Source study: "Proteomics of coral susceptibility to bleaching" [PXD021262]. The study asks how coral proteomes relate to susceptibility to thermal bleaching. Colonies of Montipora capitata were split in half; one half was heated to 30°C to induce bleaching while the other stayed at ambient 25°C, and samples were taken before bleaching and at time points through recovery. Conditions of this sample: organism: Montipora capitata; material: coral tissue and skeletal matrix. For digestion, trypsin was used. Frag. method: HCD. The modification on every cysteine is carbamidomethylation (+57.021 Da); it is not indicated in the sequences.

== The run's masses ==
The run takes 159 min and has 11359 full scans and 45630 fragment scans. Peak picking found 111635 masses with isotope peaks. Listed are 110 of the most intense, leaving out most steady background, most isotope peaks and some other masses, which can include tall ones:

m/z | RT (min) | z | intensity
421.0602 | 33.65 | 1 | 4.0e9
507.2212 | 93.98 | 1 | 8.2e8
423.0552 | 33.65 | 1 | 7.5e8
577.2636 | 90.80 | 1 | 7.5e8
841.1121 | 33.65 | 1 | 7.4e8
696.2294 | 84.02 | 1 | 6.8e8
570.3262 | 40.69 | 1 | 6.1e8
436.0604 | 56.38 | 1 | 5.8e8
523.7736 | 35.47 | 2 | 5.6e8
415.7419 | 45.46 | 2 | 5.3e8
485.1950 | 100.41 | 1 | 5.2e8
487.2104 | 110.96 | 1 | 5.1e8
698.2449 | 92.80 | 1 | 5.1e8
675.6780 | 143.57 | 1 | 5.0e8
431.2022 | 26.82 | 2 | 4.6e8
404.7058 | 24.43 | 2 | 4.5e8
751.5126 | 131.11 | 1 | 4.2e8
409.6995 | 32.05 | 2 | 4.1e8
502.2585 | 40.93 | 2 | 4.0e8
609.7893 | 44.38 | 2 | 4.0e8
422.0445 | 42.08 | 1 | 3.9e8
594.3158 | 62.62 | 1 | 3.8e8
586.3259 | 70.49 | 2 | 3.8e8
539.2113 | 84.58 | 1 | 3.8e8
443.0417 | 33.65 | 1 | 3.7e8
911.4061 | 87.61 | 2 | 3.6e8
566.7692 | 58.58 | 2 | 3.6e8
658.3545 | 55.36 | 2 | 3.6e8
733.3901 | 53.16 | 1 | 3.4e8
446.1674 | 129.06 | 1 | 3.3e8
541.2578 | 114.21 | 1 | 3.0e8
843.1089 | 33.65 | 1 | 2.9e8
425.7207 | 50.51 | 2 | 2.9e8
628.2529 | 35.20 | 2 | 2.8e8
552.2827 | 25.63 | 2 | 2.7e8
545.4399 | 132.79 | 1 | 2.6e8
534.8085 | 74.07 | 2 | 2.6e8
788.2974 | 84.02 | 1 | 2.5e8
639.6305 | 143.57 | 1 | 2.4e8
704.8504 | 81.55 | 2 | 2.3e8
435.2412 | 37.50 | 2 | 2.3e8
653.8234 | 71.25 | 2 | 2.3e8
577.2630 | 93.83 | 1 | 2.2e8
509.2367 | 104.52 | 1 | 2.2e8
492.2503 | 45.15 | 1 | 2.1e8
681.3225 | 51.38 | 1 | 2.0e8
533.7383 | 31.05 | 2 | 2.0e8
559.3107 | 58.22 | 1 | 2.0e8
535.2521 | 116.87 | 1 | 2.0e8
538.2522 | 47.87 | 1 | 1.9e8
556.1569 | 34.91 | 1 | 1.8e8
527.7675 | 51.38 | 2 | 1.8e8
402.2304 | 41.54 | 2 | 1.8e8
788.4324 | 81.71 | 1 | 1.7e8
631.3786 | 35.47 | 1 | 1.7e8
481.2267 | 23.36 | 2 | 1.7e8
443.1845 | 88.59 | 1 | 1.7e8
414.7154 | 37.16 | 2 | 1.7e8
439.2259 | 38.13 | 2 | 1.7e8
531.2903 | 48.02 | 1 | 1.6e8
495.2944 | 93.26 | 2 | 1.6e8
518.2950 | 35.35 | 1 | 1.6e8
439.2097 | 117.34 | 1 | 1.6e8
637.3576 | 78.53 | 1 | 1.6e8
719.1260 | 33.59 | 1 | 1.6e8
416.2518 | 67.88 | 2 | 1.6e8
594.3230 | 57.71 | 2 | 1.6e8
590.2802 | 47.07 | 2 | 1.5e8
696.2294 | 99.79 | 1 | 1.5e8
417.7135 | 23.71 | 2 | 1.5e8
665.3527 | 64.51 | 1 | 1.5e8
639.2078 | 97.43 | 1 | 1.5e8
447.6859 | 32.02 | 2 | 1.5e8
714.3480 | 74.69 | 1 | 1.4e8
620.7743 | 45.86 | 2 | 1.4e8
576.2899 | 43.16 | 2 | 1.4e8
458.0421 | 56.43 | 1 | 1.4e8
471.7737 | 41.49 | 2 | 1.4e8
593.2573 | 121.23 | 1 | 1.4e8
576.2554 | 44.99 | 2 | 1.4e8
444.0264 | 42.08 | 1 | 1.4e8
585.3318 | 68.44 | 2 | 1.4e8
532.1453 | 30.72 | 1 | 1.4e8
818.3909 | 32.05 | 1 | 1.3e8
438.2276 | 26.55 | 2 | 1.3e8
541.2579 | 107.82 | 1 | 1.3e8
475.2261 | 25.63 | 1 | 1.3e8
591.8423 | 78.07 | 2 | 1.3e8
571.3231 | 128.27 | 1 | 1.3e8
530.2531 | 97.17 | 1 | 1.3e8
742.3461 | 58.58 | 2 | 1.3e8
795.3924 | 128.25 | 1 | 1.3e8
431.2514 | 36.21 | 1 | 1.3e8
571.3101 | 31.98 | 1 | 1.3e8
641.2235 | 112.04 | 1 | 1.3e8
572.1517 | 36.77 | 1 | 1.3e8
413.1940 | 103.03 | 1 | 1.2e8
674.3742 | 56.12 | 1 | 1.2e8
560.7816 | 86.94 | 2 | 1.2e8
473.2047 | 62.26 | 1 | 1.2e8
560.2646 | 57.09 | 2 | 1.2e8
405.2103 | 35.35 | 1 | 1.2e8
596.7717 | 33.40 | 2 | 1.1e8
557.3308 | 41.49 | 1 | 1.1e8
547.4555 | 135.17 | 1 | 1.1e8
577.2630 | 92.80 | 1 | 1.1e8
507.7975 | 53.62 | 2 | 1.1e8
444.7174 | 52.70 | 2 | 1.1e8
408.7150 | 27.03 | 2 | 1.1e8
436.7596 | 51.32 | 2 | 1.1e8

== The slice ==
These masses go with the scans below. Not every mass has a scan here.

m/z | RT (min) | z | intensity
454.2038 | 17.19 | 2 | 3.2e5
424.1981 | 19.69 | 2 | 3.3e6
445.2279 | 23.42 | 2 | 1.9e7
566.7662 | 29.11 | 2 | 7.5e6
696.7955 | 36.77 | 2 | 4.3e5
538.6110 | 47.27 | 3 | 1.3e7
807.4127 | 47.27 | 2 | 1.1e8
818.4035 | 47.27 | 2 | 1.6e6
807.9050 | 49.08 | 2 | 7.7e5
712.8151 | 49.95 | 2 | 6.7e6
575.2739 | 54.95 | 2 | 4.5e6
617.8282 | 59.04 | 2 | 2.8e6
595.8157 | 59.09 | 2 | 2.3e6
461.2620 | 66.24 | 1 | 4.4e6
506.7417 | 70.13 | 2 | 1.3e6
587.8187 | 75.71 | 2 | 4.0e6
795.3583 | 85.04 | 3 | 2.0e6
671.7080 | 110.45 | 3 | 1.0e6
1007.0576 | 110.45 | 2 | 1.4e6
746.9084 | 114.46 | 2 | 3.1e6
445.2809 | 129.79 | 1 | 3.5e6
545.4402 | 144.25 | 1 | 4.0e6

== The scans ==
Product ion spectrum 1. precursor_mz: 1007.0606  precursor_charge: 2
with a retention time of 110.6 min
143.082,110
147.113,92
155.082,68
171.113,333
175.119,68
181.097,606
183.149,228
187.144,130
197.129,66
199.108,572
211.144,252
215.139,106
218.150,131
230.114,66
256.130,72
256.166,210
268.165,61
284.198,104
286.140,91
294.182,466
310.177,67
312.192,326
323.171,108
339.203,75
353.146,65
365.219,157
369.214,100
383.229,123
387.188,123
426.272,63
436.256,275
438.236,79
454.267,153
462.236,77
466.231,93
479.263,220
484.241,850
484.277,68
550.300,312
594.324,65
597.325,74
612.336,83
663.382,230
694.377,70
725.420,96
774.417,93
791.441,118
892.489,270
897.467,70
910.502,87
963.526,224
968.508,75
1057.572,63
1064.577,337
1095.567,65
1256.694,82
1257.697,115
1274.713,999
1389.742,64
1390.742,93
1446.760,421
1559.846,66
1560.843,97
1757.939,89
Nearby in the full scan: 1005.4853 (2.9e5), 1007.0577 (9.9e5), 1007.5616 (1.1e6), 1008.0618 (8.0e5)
Peptide call: AALPTIGDPITATQLANFAK
How sure: 0.99
Assigned peaks: b(2)+ at 143.082 | y(1)+ at 147.113 | int IG at 171.113 | int PT-H2O at 181.097 | int LP-CO at 183.149 | int TI-CO at 187.144 | int TI-H2O at 197.129 | int PT at 199.108 | int LP at 211.144 | int TI at 215.139 | y(2)+ at 218.150 | int TQ at 230.114 | b(3)+ at 256.166 | int IGD at 286.140 | int LPT-H2O at 294.182 | int LPT at 312.192 | y(3)+ at 365.219 | int PTIG at 369.214 | int ALPT at 383.229 | int TIGD at 387.188 | a(5)+ at 426.272 | b(5)-H2O+ at 436.256 | b(5)+ at 454.267 | y(4)-NH3+ at 462.236 | y(4)+ at 479.263 | int PTIGD at 484.241 | int PITAT at 484.277 | y(5)+ at 550.300 | int PITATQ at 612.336 | y(6)+ at 663.382 | y(7)-NH3+ at 774.417 | y(7)+ at 791.441 | y(8)+ at 892.489 | y(9)+ at 963.526 | y(10)+ at 1064.577 | y(12)-H2O+ at 1256.694 | y(12)-H2O+ iso1 at 1257.697 | y(12)+ at 1274.713 | y(13)+ at 1389.742 | y(13)+ iso1 at 1390.742 | y(14)+ at 1446.760 | y(15)+ at 1559.846 | y(15)+ iso1 at 1560.843 | y(17)+ at 1757.939

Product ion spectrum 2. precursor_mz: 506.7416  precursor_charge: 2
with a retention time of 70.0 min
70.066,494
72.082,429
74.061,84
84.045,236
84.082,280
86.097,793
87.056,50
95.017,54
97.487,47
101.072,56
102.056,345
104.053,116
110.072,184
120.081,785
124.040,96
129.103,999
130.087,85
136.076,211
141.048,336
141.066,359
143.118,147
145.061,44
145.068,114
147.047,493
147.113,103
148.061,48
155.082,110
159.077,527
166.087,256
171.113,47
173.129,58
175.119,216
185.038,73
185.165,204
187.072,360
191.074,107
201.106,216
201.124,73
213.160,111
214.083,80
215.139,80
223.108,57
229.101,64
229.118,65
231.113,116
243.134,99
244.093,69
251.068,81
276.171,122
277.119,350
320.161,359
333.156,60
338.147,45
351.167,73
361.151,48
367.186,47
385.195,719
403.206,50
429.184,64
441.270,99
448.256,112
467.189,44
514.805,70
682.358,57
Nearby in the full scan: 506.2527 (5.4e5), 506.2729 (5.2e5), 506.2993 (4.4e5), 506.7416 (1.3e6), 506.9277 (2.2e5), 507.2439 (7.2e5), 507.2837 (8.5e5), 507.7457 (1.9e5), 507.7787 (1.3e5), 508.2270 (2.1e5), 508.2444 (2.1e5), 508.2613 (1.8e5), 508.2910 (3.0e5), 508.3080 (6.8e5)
Peptide call: GEGSSFKPGF
How sure: 0.99
Assigned peaks: imm. P at 70.066 | imm. E-H2O at 84.045 | imm. K-NH3 at 84.082 | imm. E at 102.056 | imm. F at 120.081 | a(2)+ at 159.077 | y(1)+ at 166.087 | b(2)+ at 187.072 | y(2)+ at 223.108 | b(3)+ at 244.093 | y(3)+ at 320.161 | y(7)++ at 385.195 | y(4)+ at 448.256 | y(6)+ at 682.358

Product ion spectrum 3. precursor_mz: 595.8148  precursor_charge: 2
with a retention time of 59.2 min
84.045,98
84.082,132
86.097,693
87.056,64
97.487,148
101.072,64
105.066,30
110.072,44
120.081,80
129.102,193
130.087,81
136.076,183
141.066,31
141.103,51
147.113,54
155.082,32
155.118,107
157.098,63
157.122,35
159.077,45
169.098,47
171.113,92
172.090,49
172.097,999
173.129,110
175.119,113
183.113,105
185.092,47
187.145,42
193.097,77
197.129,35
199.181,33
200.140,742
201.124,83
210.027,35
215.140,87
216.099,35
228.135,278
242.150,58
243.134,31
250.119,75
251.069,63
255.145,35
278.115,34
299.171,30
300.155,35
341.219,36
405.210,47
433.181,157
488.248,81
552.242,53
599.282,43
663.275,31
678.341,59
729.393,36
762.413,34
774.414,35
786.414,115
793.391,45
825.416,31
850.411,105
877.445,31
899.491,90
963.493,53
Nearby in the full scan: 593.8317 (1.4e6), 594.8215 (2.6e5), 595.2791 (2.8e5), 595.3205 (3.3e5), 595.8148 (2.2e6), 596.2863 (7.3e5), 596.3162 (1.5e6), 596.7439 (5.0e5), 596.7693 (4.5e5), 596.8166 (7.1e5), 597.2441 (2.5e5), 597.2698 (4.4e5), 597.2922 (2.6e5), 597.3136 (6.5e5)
Peptide call: NIIGLQM(+15.99)GSNK
How sure: 0.99
Assigned peaks: imm. Q-NH3 at 84.045 | imm. K-NH3 at 84.082 | imm. L/I at 86.097 | a(1)+ at 87.056 | imm. Q at 101.072 | y(1)-H2O+ at 129.102 | y(1)-NH3+ at 130.087 | y(1)+ at 147.113 | a(2)+ at 200.140 | b(2)+ at 228.135 | int GLQ at 299.171 | b(3)+ at 341.219 | y(4)+ at 405.210 | y(5)-CH4SO+ at 488.248 | y(5)+ at 552.242 | y(6)-NH3+ at 663.275 | y(7)-CH4SO+ at 729.393 | b(7)+ at 786.414 | y(7)+ at 793.391 | y(8)+ at 850.411 | y(9)-CH4SO+ at 899.491 | y(9)+ at 963.493

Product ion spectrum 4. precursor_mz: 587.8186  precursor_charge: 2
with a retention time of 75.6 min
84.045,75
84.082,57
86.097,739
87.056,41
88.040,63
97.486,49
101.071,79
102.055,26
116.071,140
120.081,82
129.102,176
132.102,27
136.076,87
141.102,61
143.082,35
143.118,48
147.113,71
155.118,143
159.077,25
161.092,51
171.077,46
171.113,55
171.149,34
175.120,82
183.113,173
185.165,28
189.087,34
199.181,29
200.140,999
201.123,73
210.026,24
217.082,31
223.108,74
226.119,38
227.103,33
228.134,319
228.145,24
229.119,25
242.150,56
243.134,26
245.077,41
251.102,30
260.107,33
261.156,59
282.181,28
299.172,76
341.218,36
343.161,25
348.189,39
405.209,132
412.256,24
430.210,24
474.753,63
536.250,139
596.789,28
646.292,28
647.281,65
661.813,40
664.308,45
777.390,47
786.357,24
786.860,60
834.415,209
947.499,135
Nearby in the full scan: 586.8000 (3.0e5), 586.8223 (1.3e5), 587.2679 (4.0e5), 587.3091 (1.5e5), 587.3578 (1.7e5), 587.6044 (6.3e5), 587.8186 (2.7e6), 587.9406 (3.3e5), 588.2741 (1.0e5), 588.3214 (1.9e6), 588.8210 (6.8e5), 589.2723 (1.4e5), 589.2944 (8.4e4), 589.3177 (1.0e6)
Against scan 3, this peptide measures about 15.99 Da lighter. The peaks in common include scan 3's b(2)+, b(3)+, y(1)+ and y(4)+. Shifted by that mass: scan 3's y(5)+ to 536.250, y(7)+ to 777.390, y(8)+ to 834.415, y(9)+ to 947.499.
Peptide call: NIIGLQMGSNK
How sure: 0.99
Assigned peaks: imm. Q-NH3 at 84.045 | imm. K-NH3 at 84.082 | imm. L/I at 86.097 | a(1)+ at 87.056 | imm. Q at 101.071 | y(1)-H2O+ at 129.102 | int IG-CO at 143.118 | y(1)+ at 147.113 | int IG at 171.113 | a(2)+ at 200.140 | b(2)+ at 228.134 | int LQ at 242.150 | int QM at 260.107 | y(2)+ at 261.156 | int GLQ at 299.172 | b(3)+ at 341.218 | y(3)+ at 348.189 | y(4)+ at 405.209 | int IGLQ at 412.256 | int GLQM at 430.210 | y(5)+ at 536.250 | y(6)-H2O+ at 646.292 | y(6)-NH3+ at 647.281 | y(6)+ at 664.308 | y(7)+ at 777.390 | y(8)+ at 834.415 | y(9)+ at 947.499

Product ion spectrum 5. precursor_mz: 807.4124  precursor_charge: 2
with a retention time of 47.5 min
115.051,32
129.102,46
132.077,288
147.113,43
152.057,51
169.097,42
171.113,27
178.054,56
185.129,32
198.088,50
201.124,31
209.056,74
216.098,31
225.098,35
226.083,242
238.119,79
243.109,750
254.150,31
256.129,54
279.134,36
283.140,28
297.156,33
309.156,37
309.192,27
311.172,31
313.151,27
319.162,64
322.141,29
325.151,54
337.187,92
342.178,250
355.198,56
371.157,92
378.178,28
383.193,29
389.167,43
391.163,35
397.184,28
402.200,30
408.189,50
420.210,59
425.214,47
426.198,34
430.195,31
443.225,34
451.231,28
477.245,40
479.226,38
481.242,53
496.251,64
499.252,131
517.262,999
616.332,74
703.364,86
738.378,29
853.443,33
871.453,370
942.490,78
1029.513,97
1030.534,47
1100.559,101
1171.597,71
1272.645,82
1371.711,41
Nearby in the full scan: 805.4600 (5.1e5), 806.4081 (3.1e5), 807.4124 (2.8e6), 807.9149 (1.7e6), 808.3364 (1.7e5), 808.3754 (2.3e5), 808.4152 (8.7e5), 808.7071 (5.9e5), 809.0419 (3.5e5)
Peptide call: NQVTAASAPASVPTGDK
How sure: 0.99
Assigned peaks: y(1)-H2O+ at 129.102 | y(1)+ at 147.113 | int AP at 169.097 | int VT at 201.124 | b(2)-H2O+ at 225.098 | b(2)-NH3+ at 226.083 | int SAP-H2O at 238.119 | b(2)+ at 243.109 | int SAP at 256.129 | y(3)+ at 319.162 | b(3)-NH3+ at 325.151 | b(3)+ at 342.178 | int PASV at 355.198 | int PTGD at 371.157 | y(4)-H2O+ at 402.200 | y(4)+ at 420.210 | b(4)-H2O+ at 425.214 | b(4)-NH3+ at 426.198 | b(4)+ at 443.225 | b(5)-H2O+ at 496.251 | y(5)-H2O+ at 499.252 | y(5)+ at 517.262 | y(6)+ at 616.332 | y(7)+ at 703.364 | y(9)-H2O+ at 853.443 | y(9)+ at 871.453 | y(10)+ at 942.490 | y(11)+ at 1029.513 | y(12)+ at 1100.559 | y(13)+ at 1171.597 | y(14)+ at 1272.645 | y(15)+ at 1371.711

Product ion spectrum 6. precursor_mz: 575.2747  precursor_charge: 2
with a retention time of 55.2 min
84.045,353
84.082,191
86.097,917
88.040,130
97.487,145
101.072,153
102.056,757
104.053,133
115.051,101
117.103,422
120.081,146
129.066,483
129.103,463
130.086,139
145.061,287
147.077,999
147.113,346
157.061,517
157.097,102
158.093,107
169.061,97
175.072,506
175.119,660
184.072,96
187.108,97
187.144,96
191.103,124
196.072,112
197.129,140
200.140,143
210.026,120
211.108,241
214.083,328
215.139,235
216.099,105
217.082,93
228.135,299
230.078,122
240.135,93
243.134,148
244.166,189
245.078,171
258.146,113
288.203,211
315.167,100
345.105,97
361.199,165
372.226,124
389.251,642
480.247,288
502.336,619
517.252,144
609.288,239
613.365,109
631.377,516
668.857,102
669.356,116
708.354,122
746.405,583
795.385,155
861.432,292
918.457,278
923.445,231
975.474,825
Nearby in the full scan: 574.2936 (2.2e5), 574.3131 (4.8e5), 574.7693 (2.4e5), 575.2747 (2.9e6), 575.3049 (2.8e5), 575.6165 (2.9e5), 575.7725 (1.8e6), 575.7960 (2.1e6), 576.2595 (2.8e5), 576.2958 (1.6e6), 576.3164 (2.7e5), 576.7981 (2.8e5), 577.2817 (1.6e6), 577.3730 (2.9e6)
Peptide call: SSGGDDEITLR
How sure: 0.99
Assigned peaks: imm. E-H2O at 84.045 | imm. L/I at 86.097 | imm. D at 88.040 | imm. E at 102.056 | int GG at 115.051 | int SG at 145.061 | a(2)+ at 147.077 | b(2)-H2O+ at 157.061 | y(1)-NH3+ at 158.093 | b(2)+ at 175.072 | y(1)+ at 175.119 | int IT-CO at 187.144 | int IT-H2O at 197.129 | b(3)-H2O+ at 214.083 | int IT at 215.139 | int DE-CO at 217.082 | int GGD at 230.078 | int EI at 243.134 | int DE at 245.078 | y(2)+ at 288.203 | int GGDD at 345.105 | y(3)-NH3+ at 372.226 | y(3)+ at 389.251 | y(4)+ at 502.336 | y(5)-H2O+ at 613.365 | y(5)+ at 631.377 | y(6)+ at 746.405 | y(7)+ at 861.432 | y(8)+ at 918.457 | y(9)+ at 975.474

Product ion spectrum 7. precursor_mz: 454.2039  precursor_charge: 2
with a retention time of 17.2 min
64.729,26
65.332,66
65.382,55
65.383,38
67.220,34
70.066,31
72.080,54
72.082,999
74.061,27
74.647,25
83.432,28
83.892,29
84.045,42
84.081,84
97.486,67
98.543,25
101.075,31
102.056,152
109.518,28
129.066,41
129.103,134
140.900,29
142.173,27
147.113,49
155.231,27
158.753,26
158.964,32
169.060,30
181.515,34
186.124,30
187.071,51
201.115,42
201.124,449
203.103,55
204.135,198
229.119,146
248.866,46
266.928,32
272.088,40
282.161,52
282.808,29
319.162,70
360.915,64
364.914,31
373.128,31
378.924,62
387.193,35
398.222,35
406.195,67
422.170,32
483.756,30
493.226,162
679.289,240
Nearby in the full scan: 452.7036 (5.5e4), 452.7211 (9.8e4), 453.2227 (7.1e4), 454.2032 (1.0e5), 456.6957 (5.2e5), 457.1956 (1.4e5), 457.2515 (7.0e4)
Peptide call: VEGESSDGK
How sure: 0.99
Assigned peaks: imm. V at 72.082 | imm. E-H2O at 84.045 | imm. K-NH3 at 84.081 | imm. E at 102.056 | y(1)-H2O+ at 129.103 | y(1)+ at 147.113 | int EG-H2O at 169.060 | y(2)-H2O+ at 186.124 | int EG at 187.071 | a(2)+ at 201.124 | y(2)+ at 204.135 | b(2)+ at 229.119 | y(3)+ at 319.162 | y(4)+ at 406.195 | y(5)+ at 493.226 | y(7)+ at 679.289

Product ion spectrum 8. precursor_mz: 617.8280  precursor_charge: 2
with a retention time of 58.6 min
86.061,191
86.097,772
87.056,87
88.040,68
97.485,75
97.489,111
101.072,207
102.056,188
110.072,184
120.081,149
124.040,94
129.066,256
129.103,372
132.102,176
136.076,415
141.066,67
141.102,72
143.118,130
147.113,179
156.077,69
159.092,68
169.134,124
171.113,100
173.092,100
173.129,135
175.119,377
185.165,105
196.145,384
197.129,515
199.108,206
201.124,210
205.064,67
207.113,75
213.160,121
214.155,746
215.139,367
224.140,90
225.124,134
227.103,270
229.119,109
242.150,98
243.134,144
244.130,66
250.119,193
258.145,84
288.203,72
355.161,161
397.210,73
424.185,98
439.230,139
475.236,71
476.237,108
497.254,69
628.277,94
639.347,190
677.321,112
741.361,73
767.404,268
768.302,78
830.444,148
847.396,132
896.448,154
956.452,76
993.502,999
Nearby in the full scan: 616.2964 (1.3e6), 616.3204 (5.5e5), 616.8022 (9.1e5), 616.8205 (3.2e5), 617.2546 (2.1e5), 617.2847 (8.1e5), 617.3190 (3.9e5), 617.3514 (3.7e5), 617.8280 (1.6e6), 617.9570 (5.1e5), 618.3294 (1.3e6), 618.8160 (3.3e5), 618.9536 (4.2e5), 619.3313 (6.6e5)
Peptide call: QIPEQSIYTR
How sure: 0.99
Assigned peaks: imm. L/I at 86.097 | a(1)+ at 101.072 | imm. E at 102.056 | imm. Y at 136.076 | y(1)+ at 175.119 | a(2)+ at 214.155 | b(2)-H2O+ at 224.140 | b(2)-NH3+ at 225.124 | b(2)+ at 242.150 | int PEQ at 355.161 | y(3)+ at 439.230 | y(8)++ at 497.254 | y(5)+ at 639.347 | y(6)+ at 767.404 | y(7)+ at 896.448 | y(8)+ at 993.502

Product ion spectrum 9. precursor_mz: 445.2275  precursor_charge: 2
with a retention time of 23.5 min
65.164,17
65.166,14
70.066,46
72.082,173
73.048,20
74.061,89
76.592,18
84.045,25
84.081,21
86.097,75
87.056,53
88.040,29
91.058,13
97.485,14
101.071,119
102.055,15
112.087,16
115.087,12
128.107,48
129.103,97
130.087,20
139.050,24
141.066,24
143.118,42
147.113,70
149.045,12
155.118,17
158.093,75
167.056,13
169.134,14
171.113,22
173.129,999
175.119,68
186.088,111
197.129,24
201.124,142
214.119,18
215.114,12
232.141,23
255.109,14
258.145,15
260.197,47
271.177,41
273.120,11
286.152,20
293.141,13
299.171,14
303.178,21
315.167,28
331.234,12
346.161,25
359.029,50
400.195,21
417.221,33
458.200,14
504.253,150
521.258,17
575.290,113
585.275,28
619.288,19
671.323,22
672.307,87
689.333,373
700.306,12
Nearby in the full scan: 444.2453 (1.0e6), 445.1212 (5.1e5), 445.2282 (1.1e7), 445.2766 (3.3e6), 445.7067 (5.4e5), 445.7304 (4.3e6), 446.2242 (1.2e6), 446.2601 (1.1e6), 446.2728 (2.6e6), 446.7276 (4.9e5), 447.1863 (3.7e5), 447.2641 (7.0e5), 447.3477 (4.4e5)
Peptide call: TVNASNAGR
How sure: 0.99
Assigned peaks: imm. V at 72.082 | a(1)+ at 74.061 | imm. N at 87.056 | imm. R-NH3 at 112.087 | y(1)-NH3+ at 158.093 | a(2)+ at 173.129 | y(1)+ at 175.119 | int NA at 186.088 | b(2)+ at 201.124 | int VN at 214.119 | y(2)-NH3+ at 215.114 | y(2)+ at 232.141 | int NAS-H2O at 255.109 | int NAS at 273.120 | y(3)-NH3+ at 286.152 | y(3)+ at 303.178 | b(3)+ at 315.167 | y(4)-NH3+ at 400.195 | y(4)+ at 417.221 | y(5)+ at 504.253 | y(6)+ at 575.290 | y(7)-H2O+ at 671.323 | y(7)-NH3+ at 672.307 | y(7)+ at 689.333

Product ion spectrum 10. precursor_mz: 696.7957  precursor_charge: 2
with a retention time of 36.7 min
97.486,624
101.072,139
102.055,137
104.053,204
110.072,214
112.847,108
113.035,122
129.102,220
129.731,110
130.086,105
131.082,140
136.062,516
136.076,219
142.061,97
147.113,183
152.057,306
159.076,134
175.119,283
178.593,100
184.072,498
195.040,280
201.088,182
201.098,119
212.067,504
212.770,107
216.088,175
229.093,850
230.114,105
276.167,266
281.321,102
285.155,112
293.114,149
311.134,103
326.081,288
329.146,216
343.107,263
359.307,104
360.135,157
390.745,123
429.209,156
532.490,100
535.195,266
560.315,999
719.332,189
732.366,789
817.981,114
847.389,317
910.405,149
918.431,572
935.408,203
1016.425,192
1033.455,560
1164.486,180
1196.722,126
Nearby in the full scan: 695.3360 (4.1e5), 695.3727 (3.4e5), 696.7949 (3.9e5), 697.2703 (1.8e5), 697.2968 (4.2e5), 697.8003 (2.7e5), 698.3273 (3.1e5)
Peptide call: NNMDADGDGQVTR
How sure: 0.99
Assigned peaks: imm. Q at 101.072 | imm. M at 104.053 | y(1)+ at 175.119 | a(2)+ at 201.098 | b(2)-NH3+ at 212.067 | b(2)+ at 229.093 | y(2)+ at 276.167 | int GQV at 285.155 | b(3)-NH3+ at 343.107 | b(3)+ at 360.135 | y(5)+ at 560.315 | y(7)+ at 732.366 | y(8)+ at 847.389 | y(9)+ at 918.431 | y(10)-NH3+ at 1016.425 | y(10)+ at 1033.455 | y(11)+ at 1164.486

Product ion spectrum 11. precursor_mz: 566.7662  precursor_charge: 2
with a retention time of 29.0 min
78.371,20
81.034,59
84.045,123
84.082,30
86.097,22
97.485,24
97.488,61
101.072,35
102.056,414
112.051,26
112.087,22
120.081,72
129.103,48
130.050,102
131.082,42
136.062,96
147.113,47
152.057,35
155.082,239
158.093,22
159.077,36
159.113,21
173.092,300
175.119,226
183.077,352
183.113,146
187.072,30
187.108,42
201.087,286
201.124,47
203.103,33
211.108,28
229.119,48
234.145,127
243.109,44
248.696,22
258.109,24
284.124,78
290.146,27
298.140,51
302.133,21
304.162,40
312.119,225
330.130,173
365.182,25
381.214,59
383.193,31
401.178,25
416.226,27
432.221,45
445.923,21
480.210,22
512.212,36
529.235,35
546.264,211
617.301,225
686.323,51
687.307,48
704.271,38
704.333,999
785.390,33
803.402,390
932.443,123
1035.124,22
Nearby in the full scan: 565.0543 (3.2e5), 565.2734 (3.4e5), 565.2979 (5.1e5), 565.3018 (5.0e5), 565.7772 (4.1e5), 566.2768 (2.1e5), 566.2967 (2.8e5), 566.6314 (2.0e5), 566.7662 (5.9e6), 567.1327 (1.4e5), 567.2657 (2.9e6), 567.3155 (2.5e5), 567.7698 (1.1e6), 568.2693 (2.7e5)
Peptide call: EAEVSANQER
How sure: 0.99
Assigned peaks: imm. E-H2O at 84.045 | imm. Q at 101.072 | a(1)+ at 102.056 | imm. R-NH3 at 112.087 | int SA-CO at 131.082 | y(1)-NH3+ at 158.093 | int SA at 159.077 | int VS-CO at 159.113 | a(2)+ at 173.092 | y(1)+ at 175.119 | b(2)-H2O+ at 183.077 | int VS at 187.108 | b(2)+ at 201.087 | int EV-CO at 201.124 | int EV-H2O at 211.108 | int EV at 229.119 | int NQ at 243.109 | int QE at 258.109 | a(3)+ at 302.133 | y(2)+ at 304.162 | b(3)-H2O+ at 312.119 | b(3)+ at 330.130 | int SANQ at 401.178 | y(3)+ at 432.221 | y(4)-NH3+ at 529.235 | y(4)+ at 546.264 | y(5)+ at 617.301 | y(6)-H2O+ at 686.323 | y(6)-NH3+ at 687.307 | y(6)+ at 704.333 | y(7)-H2O+ at 785.390 | y(7)+ at 803.402 | y(8)+ at 932.443

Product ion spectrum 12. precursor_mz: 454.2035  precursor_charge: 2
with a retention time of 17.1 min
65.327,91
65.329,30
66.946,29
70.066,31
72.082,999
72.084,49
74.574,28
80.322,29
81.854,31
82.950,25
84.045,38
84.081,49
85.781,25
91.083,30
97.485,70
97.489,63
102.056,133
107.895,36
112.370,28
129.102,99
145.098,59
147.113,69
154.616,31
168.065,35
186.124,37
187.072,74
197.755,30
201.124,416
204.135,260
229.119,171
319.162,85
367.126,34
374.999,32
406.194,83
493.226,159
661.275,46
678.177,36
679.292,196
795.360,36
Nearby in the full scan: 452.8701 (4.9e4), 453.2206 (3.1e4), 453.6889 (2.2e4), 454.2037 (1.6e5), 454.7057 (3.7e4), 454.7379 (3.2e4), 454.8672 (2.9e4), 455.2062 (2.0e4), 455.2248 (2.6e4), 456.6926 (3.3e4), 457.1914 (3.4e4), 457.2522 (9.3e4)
The same precursor as scan 7 and at about the same time. The peaks in common include that scan's b(2)+, y(1)+, y(2)+, y(3)+, y(4)+, y(5)+ and y(7)+.
Peptide call: VEGESSDGK
How sure: 0.99
Assigned peaks: imm. V at 72.082 | imm. E-H2O at 84.045 | imm. K-NH3 at 84.081 | imm. E at 102.056 | y(1)-H2O+ at 129.102 | y(1)+ at 147.113 | y(2)-H2O+ at 186.124 | int EG at 187.072 | a(2)+ at 201.124 | y(2)+ at 204.135 | b(2)+ at 229.119 | y(3)+ at 319.162 | y(4)+ at 406.194 | y(5)+ at 493.226 | y(7)-H2O+ at 661.275 | y(7)+ at 679.292

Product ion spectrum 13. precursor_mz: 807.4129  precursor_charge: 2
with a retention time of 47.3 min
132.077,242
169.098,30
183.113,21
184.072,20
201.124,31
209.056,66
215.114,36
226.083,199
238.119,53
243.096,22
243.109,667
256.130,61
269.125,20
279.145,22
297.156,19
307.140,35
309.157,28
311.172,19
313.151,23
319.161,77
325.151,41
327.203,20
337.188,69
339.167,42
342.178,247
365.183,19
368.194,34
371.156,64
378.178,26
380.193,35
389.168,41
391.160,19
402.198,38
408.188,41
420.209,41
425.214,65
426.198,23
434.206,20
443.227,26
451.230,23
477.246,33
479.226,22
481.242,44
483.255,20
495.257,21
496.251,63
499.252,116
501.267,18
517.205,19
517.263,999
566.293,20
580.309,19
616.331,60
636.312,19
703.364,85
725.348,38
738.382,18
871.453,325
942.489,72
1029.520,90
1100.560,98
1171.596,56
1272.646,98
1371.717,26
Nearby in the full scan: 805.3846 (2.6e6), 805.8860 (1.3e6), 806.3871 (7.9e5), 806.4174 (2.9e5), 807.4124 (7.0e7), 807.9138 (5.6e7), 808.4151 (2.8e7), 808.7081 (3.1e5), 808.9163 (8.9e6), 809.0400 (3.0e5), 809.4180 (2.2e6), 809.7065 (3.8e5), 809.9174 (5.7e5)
The same precursor as scan 5 and at about the same time. Shared peaks include scan 5's y(7)+, y(9)+, y(10)+, y(11)+, y(12)+, y(13)+, y(14)+ and y(15)+.
Peptide call: NQVTAASAPASVPTGDK
How sure: 0.99
Assigned peaks: int AP at 169.098 | int VT-H2O at 183.113 | int VT at 201.124 | a(2)+ at 215.114 | b(2)-NH3+ at 226.083 | int SAP-H2O at 238.119 | b(2)+ at 243.109 | int SAP at 256.130 | y(3)+ at 319.161 | b(3)-NH3+ at 325.151 | b(3)+ at 342.178 | int PTGD at 371.156 | y(4)-H2O+ at 402.198 | y(4)+ at 420.209 | b(4)-H2O+ at 425.214 | b(4)-NH3+ at 426.198 | b(4)+ at 443.227 | b(5)-H2O+ at 496.251 | y(5)-H2O+ at 499.252 | y(5)+ at 517.263 | y(6)+ at 616.331 | y(7)+ at 703.364 | y(9)+ at 871.453 | y(10)+ at 942.489 | y(11)+ at 1029.520 | y(12)+ at 1100.560 | y(13)+ at 1171.596 | y(14)+ at 1272.646 | y(15)+ at 1371.717

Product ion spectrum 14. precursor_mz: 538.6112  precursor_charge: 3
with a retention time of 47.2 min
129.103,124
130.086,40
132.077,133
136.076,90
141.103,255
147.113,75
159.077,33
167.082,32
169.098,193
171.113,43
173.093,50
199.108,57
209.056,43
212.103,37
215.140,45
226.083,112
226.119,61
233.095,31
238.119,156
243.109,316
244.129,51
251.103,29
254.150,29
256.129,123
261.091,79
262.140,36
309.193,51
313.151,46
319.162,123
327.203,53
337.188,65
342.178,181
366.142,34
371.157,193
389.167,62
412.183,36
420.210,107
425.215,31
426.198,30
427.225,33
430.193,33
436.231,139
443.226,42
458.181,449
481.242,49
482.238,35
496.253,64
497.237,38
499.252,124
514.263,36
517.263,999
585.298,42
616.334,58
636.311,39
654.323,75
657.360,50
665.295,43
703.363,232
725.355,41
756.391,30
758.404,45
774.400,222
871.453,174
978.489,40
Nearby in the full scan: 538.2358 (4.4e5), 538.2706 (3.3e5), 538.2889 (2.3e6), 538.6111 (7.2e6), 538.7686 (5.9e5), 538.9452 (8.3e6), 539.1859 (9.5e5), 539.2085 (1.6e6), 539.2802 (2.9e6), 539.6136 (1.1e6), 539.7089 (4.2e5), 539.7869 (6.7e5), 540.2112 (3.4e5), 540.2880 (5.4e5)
The same neutral mass as scan 13, in a different charge state and at about the same time. The peaks in common include that scan's b(3)+, b(4)+, y(3)+, y(4)+, y(5)+, y(6)+, y(7)+ and y(9)+.
Peptide call: NQVTAASAPASVPTGDK
How sure: 0.99
Assigned peaks: y(1)-H2O+ at 129.103 | y(1)-NH3+ at 130.086 | int AP-CO at 141.103 | y(1)+ at 147.113 | int AS at 159.077 | int AP at 169.098 | int PT-CO at 171.113 | int TA at 173.093 | int PT at 199.108 | b(2)-NH3+ at 226.083 | int SAP-H2O at 238.119 | b(2)+ at 243.109 | y(2)-H2O+ at 244.129 | int SAP at 256.129 | y(2)+ at 262.140 | y(3)+ at 319.162 | b(3)+ at 342.178 | int PTGD at 371.157 | y(4)+ at 420.210 | b(4)-H2O+ at 425.215 | b(4)-NH3+ at 426.198 | y(9)-H2O++ at 427.225 | y(9)++ at 436.231 | b(4)+ at 443.226 | b(5)-H2O+ at 496.253 | b(5)-NH3+ at 497.237 | y(5)-H2O+ at 499.252 | b(5)+ at 514.263 | y(5)+ at 517.263 | b(6)+ at 585.298 | y(6)+ at 616.334 | b(7)-H2O+ at 654.323 | y(7)+ at 703.363 | b(8)-H2O+ at 725.355 | y(8)-H2O+ at 756.391 | y(8)+ at 774.400 | y(9)+ at 871.453

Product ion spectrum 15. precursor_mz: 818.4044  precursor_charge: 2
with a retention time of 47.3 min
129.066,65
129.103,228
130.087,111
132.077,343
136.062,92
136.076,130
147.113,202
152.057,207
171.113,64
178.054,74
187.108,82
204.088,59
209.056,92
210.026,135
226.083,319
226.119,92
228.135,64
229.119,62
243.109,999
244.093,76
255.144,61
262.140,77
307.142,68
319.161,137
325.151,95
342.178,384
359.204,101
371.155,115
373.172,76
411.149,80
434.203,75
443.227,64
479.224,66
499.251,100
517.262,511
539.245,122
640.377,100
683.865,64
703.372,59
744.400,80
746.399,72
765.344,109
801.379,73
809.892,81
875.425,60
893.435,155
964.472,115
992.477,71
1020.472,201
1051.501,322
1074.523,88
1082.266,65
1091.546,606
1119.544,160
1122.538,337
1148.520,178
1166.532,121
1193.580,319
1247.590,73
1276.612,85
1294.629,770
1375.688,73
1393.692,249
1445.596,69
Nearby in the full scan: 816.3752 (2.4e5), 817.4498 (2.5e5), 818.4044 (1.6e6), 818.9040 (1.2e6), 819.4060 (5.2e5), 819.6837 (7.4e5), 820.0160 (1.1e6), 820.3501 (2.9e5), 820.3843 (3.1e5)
Peptide call: no confident match

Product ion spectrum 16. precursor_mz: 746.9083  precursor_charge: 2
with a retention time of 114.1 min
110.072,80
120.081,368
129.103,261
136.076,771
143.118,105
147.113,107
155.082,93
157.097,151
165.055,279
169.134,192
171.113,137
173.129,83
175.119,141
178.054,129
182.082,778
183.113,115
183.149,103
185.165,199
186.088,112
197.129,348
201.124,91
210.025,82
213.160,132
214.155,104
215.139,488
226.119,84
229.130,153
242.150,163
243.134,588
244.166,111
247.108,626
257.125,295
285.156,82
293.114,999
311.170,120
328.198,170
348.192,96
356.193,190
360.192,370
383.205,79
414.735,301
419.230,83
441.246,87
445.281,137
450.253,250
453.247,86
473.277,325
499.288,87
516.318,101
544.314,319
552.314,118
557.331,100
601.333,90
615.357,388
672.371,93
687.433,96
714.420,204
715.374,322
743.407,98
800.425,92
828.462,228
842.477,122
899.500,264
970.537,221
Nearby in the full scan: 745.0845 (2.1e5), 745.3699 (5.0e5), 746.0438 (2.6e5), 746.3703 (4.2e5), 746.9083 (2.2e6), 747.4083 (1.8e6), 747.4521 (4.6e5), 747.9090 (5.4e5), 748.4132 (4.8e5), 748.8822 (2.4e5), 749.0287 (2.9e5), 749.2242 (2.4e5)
Peptide call: VGAGAPVYLAAVLEY
How sure: 0.99
Assigned peaks: a(2)+ at 129.103 | imm. Y at 136.076 | b(2)+ at 157.097 | y(1)+ at 182.082 | int GAG at 186.088 | int GAP at 226.119 | int AAV at 242.150 | int GAGA at 257.125 | b(4)+ at 285.156 | y(2)-H2O+ at 293.114 | a(5)+ at 328.198 | int YLA at 348.192 | b(5)+ at 356.193 | int PVY at 360.192 | int YLAA at 419.230 | b(6)+ at 453.247 | int PVYL at 473.277 | int PVYLA at 544.314 | b(7)+ at 552.314 | b(8)+ at 715.374 | b(9)+ at 828.462 | b(10)+ at 899.500 | b(11)+ at 970.537

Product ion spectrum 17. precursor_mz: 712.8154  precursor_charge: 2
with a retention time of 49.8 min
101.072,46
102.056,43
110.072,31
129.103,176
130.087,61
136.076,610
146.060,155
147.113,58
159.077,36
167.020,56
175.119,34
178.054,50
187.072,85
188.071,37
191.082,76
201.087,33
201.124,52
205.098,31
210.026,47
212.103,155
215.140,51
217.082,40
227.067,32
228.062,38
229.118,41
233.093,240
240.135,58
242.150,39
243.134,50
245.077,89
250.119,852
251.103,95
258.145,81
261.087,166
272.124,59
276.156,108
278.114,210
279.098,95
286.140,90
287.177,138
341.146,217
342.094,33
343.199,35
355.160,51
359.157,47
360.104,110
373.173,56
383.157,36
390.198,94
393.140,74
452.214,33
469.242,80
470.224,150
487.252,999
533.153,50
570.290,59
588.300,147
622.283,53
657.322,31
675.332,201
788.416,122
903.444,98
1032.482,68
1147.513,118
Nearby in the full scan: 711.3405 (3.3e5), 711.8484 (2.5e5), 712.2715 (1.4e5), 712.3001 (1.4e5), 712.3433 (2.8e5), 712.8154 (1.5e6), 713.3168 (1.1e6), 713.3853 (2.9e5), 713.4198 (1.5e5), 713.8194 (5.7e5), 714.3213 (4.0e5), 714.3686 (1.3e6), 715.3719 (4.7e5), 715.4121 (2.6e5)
Peptide call: NYDEDLSTPNEK
How sure: 0.99
Assigned peaks: imm. E at 102.056 | y(1)-H2O+ at 129.103 | y(1)-NH3+ at 130.087 | imm. Y at 136.076 | y(1)+ at 147.113 | int LS at 201.124 | int PN at 212.103 | int DE-CO at 217.082 | int DE-H2O at 227.067 | int DL at 229.118 | int DE at 245.077 | a(2)+ at 250.119 | int YD-CO at 251.103 | y(2)-H2O+ at 258.145 | b(2)-NH3+ at 261.087 | y(2)+ at 276.156 | b(2)+ at 278.114 | int YD at 279.098 | int STP at 286.140 | int PNE at 341.146 | int DED-H2O at 342.094 | int DED at 360.104 | y(3)-NH3+ at 373.173 | y(3)+ at 390.198 | b(3)+ at 393.140 | y(4)-H2O+ at 469.242 | y(4)-NH3+ at 470.224 | y(4)+ at 487.252 | y(5)-H2O+ at 570.290 | y(5)+ at 588.300 | y(6)-H2O+ at 657.322 | y(6)+ at 675.332 | y(7)+ at 788.416 | y(8)+ at 903.444 | y(9)+ at 1032.482 | y(10)+ at 1147.513

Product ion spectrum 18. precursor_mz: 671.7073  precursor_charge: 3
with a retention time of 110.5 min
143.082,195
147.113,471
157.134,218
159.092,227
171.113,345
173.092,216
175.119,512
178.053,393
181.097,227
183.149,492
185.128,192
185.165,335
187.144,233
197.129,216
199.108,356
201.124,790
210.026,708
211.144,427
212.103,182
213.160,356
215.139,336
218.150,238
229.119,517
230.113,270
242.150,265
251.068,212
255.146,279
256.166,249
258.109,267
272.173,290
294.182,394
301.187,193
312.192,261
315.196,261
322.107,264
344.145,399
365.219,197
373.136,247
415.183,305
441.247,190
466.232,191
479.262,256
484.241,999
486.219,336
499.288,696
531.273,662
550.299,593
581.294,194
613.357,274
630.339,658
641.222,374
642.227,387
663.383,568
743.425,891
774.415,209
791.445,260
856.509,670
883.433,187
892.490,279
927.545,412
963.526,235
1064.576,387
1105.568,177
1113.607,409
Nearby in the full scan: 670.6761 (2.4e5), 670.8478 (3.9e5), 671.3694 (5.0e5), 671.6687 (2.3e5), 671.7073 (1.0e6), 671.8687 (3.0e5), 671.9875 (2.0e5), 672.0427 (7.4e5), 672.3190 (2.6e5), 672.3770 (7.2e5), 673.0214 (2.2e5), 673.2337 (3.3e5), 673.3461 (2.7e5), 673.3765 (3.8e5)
The same neutral mass as scan 1, in a different charge state and at about the same time. Recurring here: scan 1's y(3)+, y(4)+, y(5)+, y(6)+, y(7)+, y(8)+, y(9)+ and y(10)+.
Peptide call: AALPTIGDPITATQLANFAK
How sure: 0.99
Assigned peaks: b(2)+ at 143.082 | y(1)+ at 147.113 | y(2)-NH3+ at 201.124 | y(2)+ at 218.150 | b(3)+ at 256.166 | int LPT-H2O at 294.182 | int LPT at 312.192 | y(3)+ at 365.219 | y(4)+ at 479.262 | int PTIGD at 484.241 | y(5)+ at 550.299 | int PTIGDP at 581.294 | y(6)+ at 663.383 | y(7)-NH3+ at 774.415 | y(7)+ at 791.445 | y(8)+ at 892.490 | y(9)+ at 963.526 | y(10)+ at 1064.576

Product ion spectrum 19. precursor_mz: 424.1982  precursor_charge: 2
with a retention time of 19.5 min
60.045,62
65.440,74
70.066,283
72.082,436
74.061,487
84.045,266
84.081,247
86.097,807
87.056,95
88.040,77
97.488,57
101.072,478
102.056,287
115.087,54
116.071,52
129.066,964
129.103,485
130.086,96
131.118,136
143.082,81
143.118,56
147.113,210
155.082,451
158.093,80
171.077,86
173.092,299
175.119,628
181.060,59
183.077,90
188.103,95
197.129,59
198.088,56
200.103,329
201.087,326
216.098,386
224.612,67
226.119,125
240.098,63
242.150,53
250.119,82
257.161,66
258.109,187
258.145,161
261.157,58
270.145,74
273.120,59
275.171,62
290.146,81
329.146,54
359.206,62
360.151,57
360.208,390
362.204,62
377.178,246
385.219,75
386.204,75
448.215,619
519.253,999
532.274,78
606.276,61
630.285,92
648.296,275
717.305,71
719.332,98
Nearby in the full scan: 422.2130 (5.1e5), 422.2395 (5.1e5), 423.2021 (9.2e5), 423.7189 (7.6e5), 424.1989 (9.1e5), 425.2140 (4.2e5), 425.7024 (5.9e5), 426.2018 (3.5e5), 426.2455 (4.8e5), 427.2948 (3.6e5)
Peptide call: AGAEAASDR
How sure: 0.99
Assigned peaks: imm. S at 60.045 | imm. E-H2O at 84.045 | imm. D at 88.040 | a(2)+ at 101.072 | imm. E at 102.056 | int AA-CO at 115.087 | b(2)+ at 129.066 | int AA at 143.082 | y(1)-NH3+ at 158.093 | int AE-CO at 173.092 | y(1)+ at 175.119 | int AE-H2O at 183.077 | b(3)+ at 200.103 | int AE at 201.087 | y(4)-NH3++ at 216.098 | y(4)++ at 224.612 | int GAE-H2O at 240.098 | int GAE at 258.109 | y(2)-NH3+ at 273.120 | y(2)+ at 290.146 | b(4)+ at 329.146 | y(3)-NH3+ at 360.151 | y(3)+ at 377.178 | y(4)+ at 448.215 | y(5)+ at 519.253 | y(6)-H2O+ at 630.285 | y(6)+ at 648.296 | y(7)+ at 719.332

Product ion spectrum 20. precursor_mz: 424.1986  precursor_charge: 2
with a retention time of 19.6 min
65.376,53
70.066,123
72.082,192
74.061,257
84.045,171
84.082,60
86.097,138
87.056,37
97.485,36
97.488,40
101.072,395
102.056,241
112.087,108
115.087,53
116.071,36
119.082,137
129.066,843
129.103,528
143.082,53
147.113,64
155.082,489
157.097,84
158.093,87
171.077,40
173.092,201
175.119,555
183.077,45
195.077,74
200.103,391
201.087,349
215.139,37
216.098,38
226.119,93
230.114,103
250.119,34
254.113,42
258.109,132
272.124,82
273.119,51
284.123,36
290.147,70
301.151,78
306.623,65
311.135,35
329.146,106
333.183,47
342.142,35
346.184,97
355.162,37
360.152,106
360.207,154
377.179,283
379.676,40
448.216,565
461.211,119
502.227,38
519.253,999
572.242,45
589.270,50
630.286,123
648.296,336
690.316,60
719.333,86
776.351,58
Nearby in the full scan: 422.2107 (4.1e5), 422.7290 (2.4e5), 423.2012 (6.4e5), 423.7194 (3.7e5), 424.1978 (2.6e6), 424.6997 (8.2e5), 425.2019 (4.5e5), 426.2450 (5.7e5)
Same precursor as scan 19 and at about the same time. The peaks in common include scan 19's b(4)+, y(1)+, y(2)+, y(3)+, y(4)+, y(5)+, y(6)+ and y(7)+.
Peptide call: AGAEAASDR
How sure: 0.99
Assigned peaks: imm. E-H2O at 84.045 | a(2)+ at 101.072 | imm. E at 102.056 | imm. R-NH3 at 112.087 | int AA-CO at 115.087 | b(2)+ at 129.066 | int AA at 143.082 | y(1)-NH3+ at 158.093 | int AE-CO at 173.092 | y(1)+ at 175.119 | int AE-H2O at 183.077 | b(3)+ at 200.103 | int AE at 201.087 | y(4)-NH3++ at 216.098 | int AAS at 230.114 | int AEA-H2O at 254.113 | int GAE at 258.109 | int AEA at 272.124 | y(2)-NH3+ at 273.119 | y(2)+ at 290.147 | a(4)+ at 301.151 | b(4)-H2O+ at 311.135 | b(4)+ at 329.146 | y(3)-NH3+ at 360.152 | y(3)+ at 377.179 | y(8)-H2O++ at 379.676 | y(4)+ at 448.216 | y(5)-NH3+ at 502.227 | y(5)+ at 519.253 | y(6)-H2O+ at 630.286 | y(6)+ at 648.296 | y(7)+ at 719.333 | y(8)+ at 776.351

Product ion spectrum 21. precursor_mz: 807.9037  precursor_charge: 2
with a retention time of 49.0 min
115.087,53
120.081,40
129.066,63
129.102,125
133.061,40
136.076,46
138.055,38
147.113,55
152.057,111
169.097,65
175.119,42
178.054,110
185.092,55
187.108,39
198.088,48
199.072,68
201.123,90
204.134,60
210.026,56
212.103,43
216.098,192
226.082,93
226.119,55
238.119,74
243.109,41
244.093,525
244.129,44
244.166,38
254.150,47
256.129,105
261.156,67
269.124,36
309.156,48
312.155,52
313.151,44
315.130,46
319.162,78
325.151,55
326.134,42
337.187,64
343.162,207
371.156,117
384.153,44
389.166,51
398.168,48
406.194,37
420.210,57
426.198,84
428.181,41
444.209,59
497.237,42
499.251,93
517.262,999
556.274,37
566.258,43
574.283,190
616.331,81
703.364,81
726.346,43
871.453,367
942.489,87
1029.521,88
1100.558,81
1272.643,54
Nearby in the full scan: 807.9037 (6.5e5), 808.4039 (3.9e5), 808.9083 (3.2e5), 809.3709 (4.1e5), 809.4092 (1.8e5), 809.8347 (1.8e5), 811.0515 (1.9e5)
Against scan 14, the neutral mass is about 0.98 Da heavier. The peaks in common include scan 14's y(1)+, y(3)+, y(4)+, y(5)+, y(6)+, y(7)+ and y(9)+. Shifted by that mass: that scan's b(2)+ to 244.093, b(3)+ to 343.162, b(4)+ to 444.209.
Peptide call: N(+0.98)QVTAASAPASVPTGDK
How sure: 0.90
Close rivals: NQ(+0.98)VTAASAPASVPTGDK (confidence 0.05)
Too few site-determining ions to place the modification firmly.
Assigned peaks for the first candidate: y(1)-H2O+ at 129.102 | y(1)+ at 147.113 | int AP at 169.097 | int SV at 187.108 | int VT at 201.123 | a(2)+ at 216.098 | b(2)-H2O+ at 226.082 | int SAP-H2O at 238.119 | b(2)+ at 244.093 | y(2)-H2O+ at 244.129 | int SAP at 256.129 | y(3)+ at 319.162 | b(3)-H2O+ at 325.151 | b(3)-NH3+ at 326.134 | b(3)+ at 343.162 | int PTGD at 371.156 | y(4)+ at 420.210 | b(4)-H2O+ at 426.198 | b(4)+ at 444.209 | b(5)-H2O+ at 497.237 | y(5)-H2O+ at 499.251 | y(5)+ at 517.262 | y(6)+ at 616.331 | y(7)+ at 703.364 | b(8)-H2O+ at 726.346 | y(9)+ at 871.453 | y(10)+ at 942.489 | y(11)+ at 1029.521 | y(12)+ at 1100.558 | y(14)+ at 1272.643

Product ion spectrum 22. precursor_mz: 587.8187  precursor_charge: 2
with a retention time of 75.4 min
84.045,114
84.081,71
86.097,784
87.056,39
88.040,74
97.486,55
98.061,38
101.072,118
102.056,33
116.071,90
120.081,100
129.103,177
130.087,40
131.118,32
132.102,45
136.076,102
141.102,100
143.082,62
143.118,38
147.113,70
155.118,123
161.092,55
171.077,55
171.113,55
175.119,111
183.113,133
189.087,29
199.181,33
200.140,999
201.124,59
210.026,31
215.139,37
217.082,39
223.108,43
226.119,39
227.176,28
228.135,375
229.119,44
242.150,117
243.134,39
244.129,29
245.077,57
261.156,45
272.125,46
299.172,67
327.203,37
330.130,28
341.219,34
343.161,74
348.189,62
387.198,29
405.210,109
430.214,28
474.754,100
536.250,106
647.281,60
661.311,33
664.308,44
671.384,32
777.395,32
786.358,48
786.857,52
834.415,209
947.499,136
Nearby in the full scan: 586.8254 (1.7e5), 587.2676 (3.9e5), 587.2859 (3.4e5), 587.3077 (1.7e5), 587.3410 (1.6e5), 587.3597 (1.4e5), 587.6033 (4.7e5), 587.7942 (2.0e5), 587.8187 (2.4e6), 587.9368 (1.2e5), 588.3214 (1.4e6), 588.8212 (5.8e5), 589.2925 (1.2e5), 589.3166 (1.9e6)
The same precursor as scan 4 and at about the same time. Shared peaks include scan 4's y(2)+, y(3)+, y(4)+, y(5)+, y(6)+, y(7)+, y(8)+ and y(9)+.
Peptide call: NIIGLQMGSNK
How sure: 0.99
Assigned peaks: imm. Q-NH3 at 84.045 | imm. K-NH3 at 84.081 | imm. L/I at 86.097 | a(1)+ at 87.056 | imm. Q at 101.072 | y(1)-H2O+ at 129.103 | y(1)-NH3+ at 130.087 | int IG-CO at 143.118 | y(1)+ at 147.113 | int IG at 171.113 | int II-CO at 199.181 | a(2)+ at 200.140 | int II at 227.176 | b(2)+ at 228.135 | int LQ at 242.150 | y(2)-NH3+ at 244.129 | y(2)+ at 261.156 | int GLQ at 299.172 | b(3)+ at 341.219 | y(3)+ at 348.189 | y(4)-H2O+ at 387.198 | y(4)+ at 405.210 | int GLQM at 430.214 | y(5)+ at 536.250 | y(6)-NH3+ at 647.281 | y(6)+ at 664.308 | y(7)+ at 777.395 | y(8)+ at 834.415 | y(9)+ at 947.499

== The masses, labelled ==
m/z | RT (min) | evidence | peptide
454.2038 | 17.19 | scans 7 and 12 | VEGESSDGK
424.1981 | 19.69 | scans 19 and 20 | AGAEAASDR
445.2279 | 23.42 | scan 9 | TVNASNAGR
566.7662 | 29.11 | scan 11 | EAEVSANQER
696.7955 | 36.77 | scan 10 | NNMDADGDGQVTR
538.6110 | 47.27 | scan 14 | NQVTAASAPASVPTGDK
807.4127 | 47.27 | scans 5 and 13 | NQVTAASAPASVPTGDK
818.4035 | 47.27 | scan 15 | unknown
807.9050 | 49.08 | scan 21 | N(+0.98)QVTAASAPASVPTGDK (site uncertain)
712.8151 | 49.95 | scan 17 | NYDEDLSTPNEK
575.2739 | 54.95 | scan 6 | SSGGDDEITLR
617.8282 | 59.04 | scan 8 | QIPEQSIYTR
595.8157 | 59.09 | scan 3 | NIIGLQM(+15.99)GSNK
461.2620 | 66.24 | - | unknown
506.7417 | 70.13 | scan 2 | GEGSSFKPGF
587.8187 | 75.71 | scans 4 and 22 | NIIGLQMGSNK
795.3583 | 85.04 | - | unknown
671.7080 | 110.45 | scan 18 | AALPTIGDPITATQLANFAK
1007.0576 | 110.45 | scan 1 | AALPTIGDPITATQLANFAK
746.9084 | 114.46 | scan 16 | VGAGAPVYLAAVLEY
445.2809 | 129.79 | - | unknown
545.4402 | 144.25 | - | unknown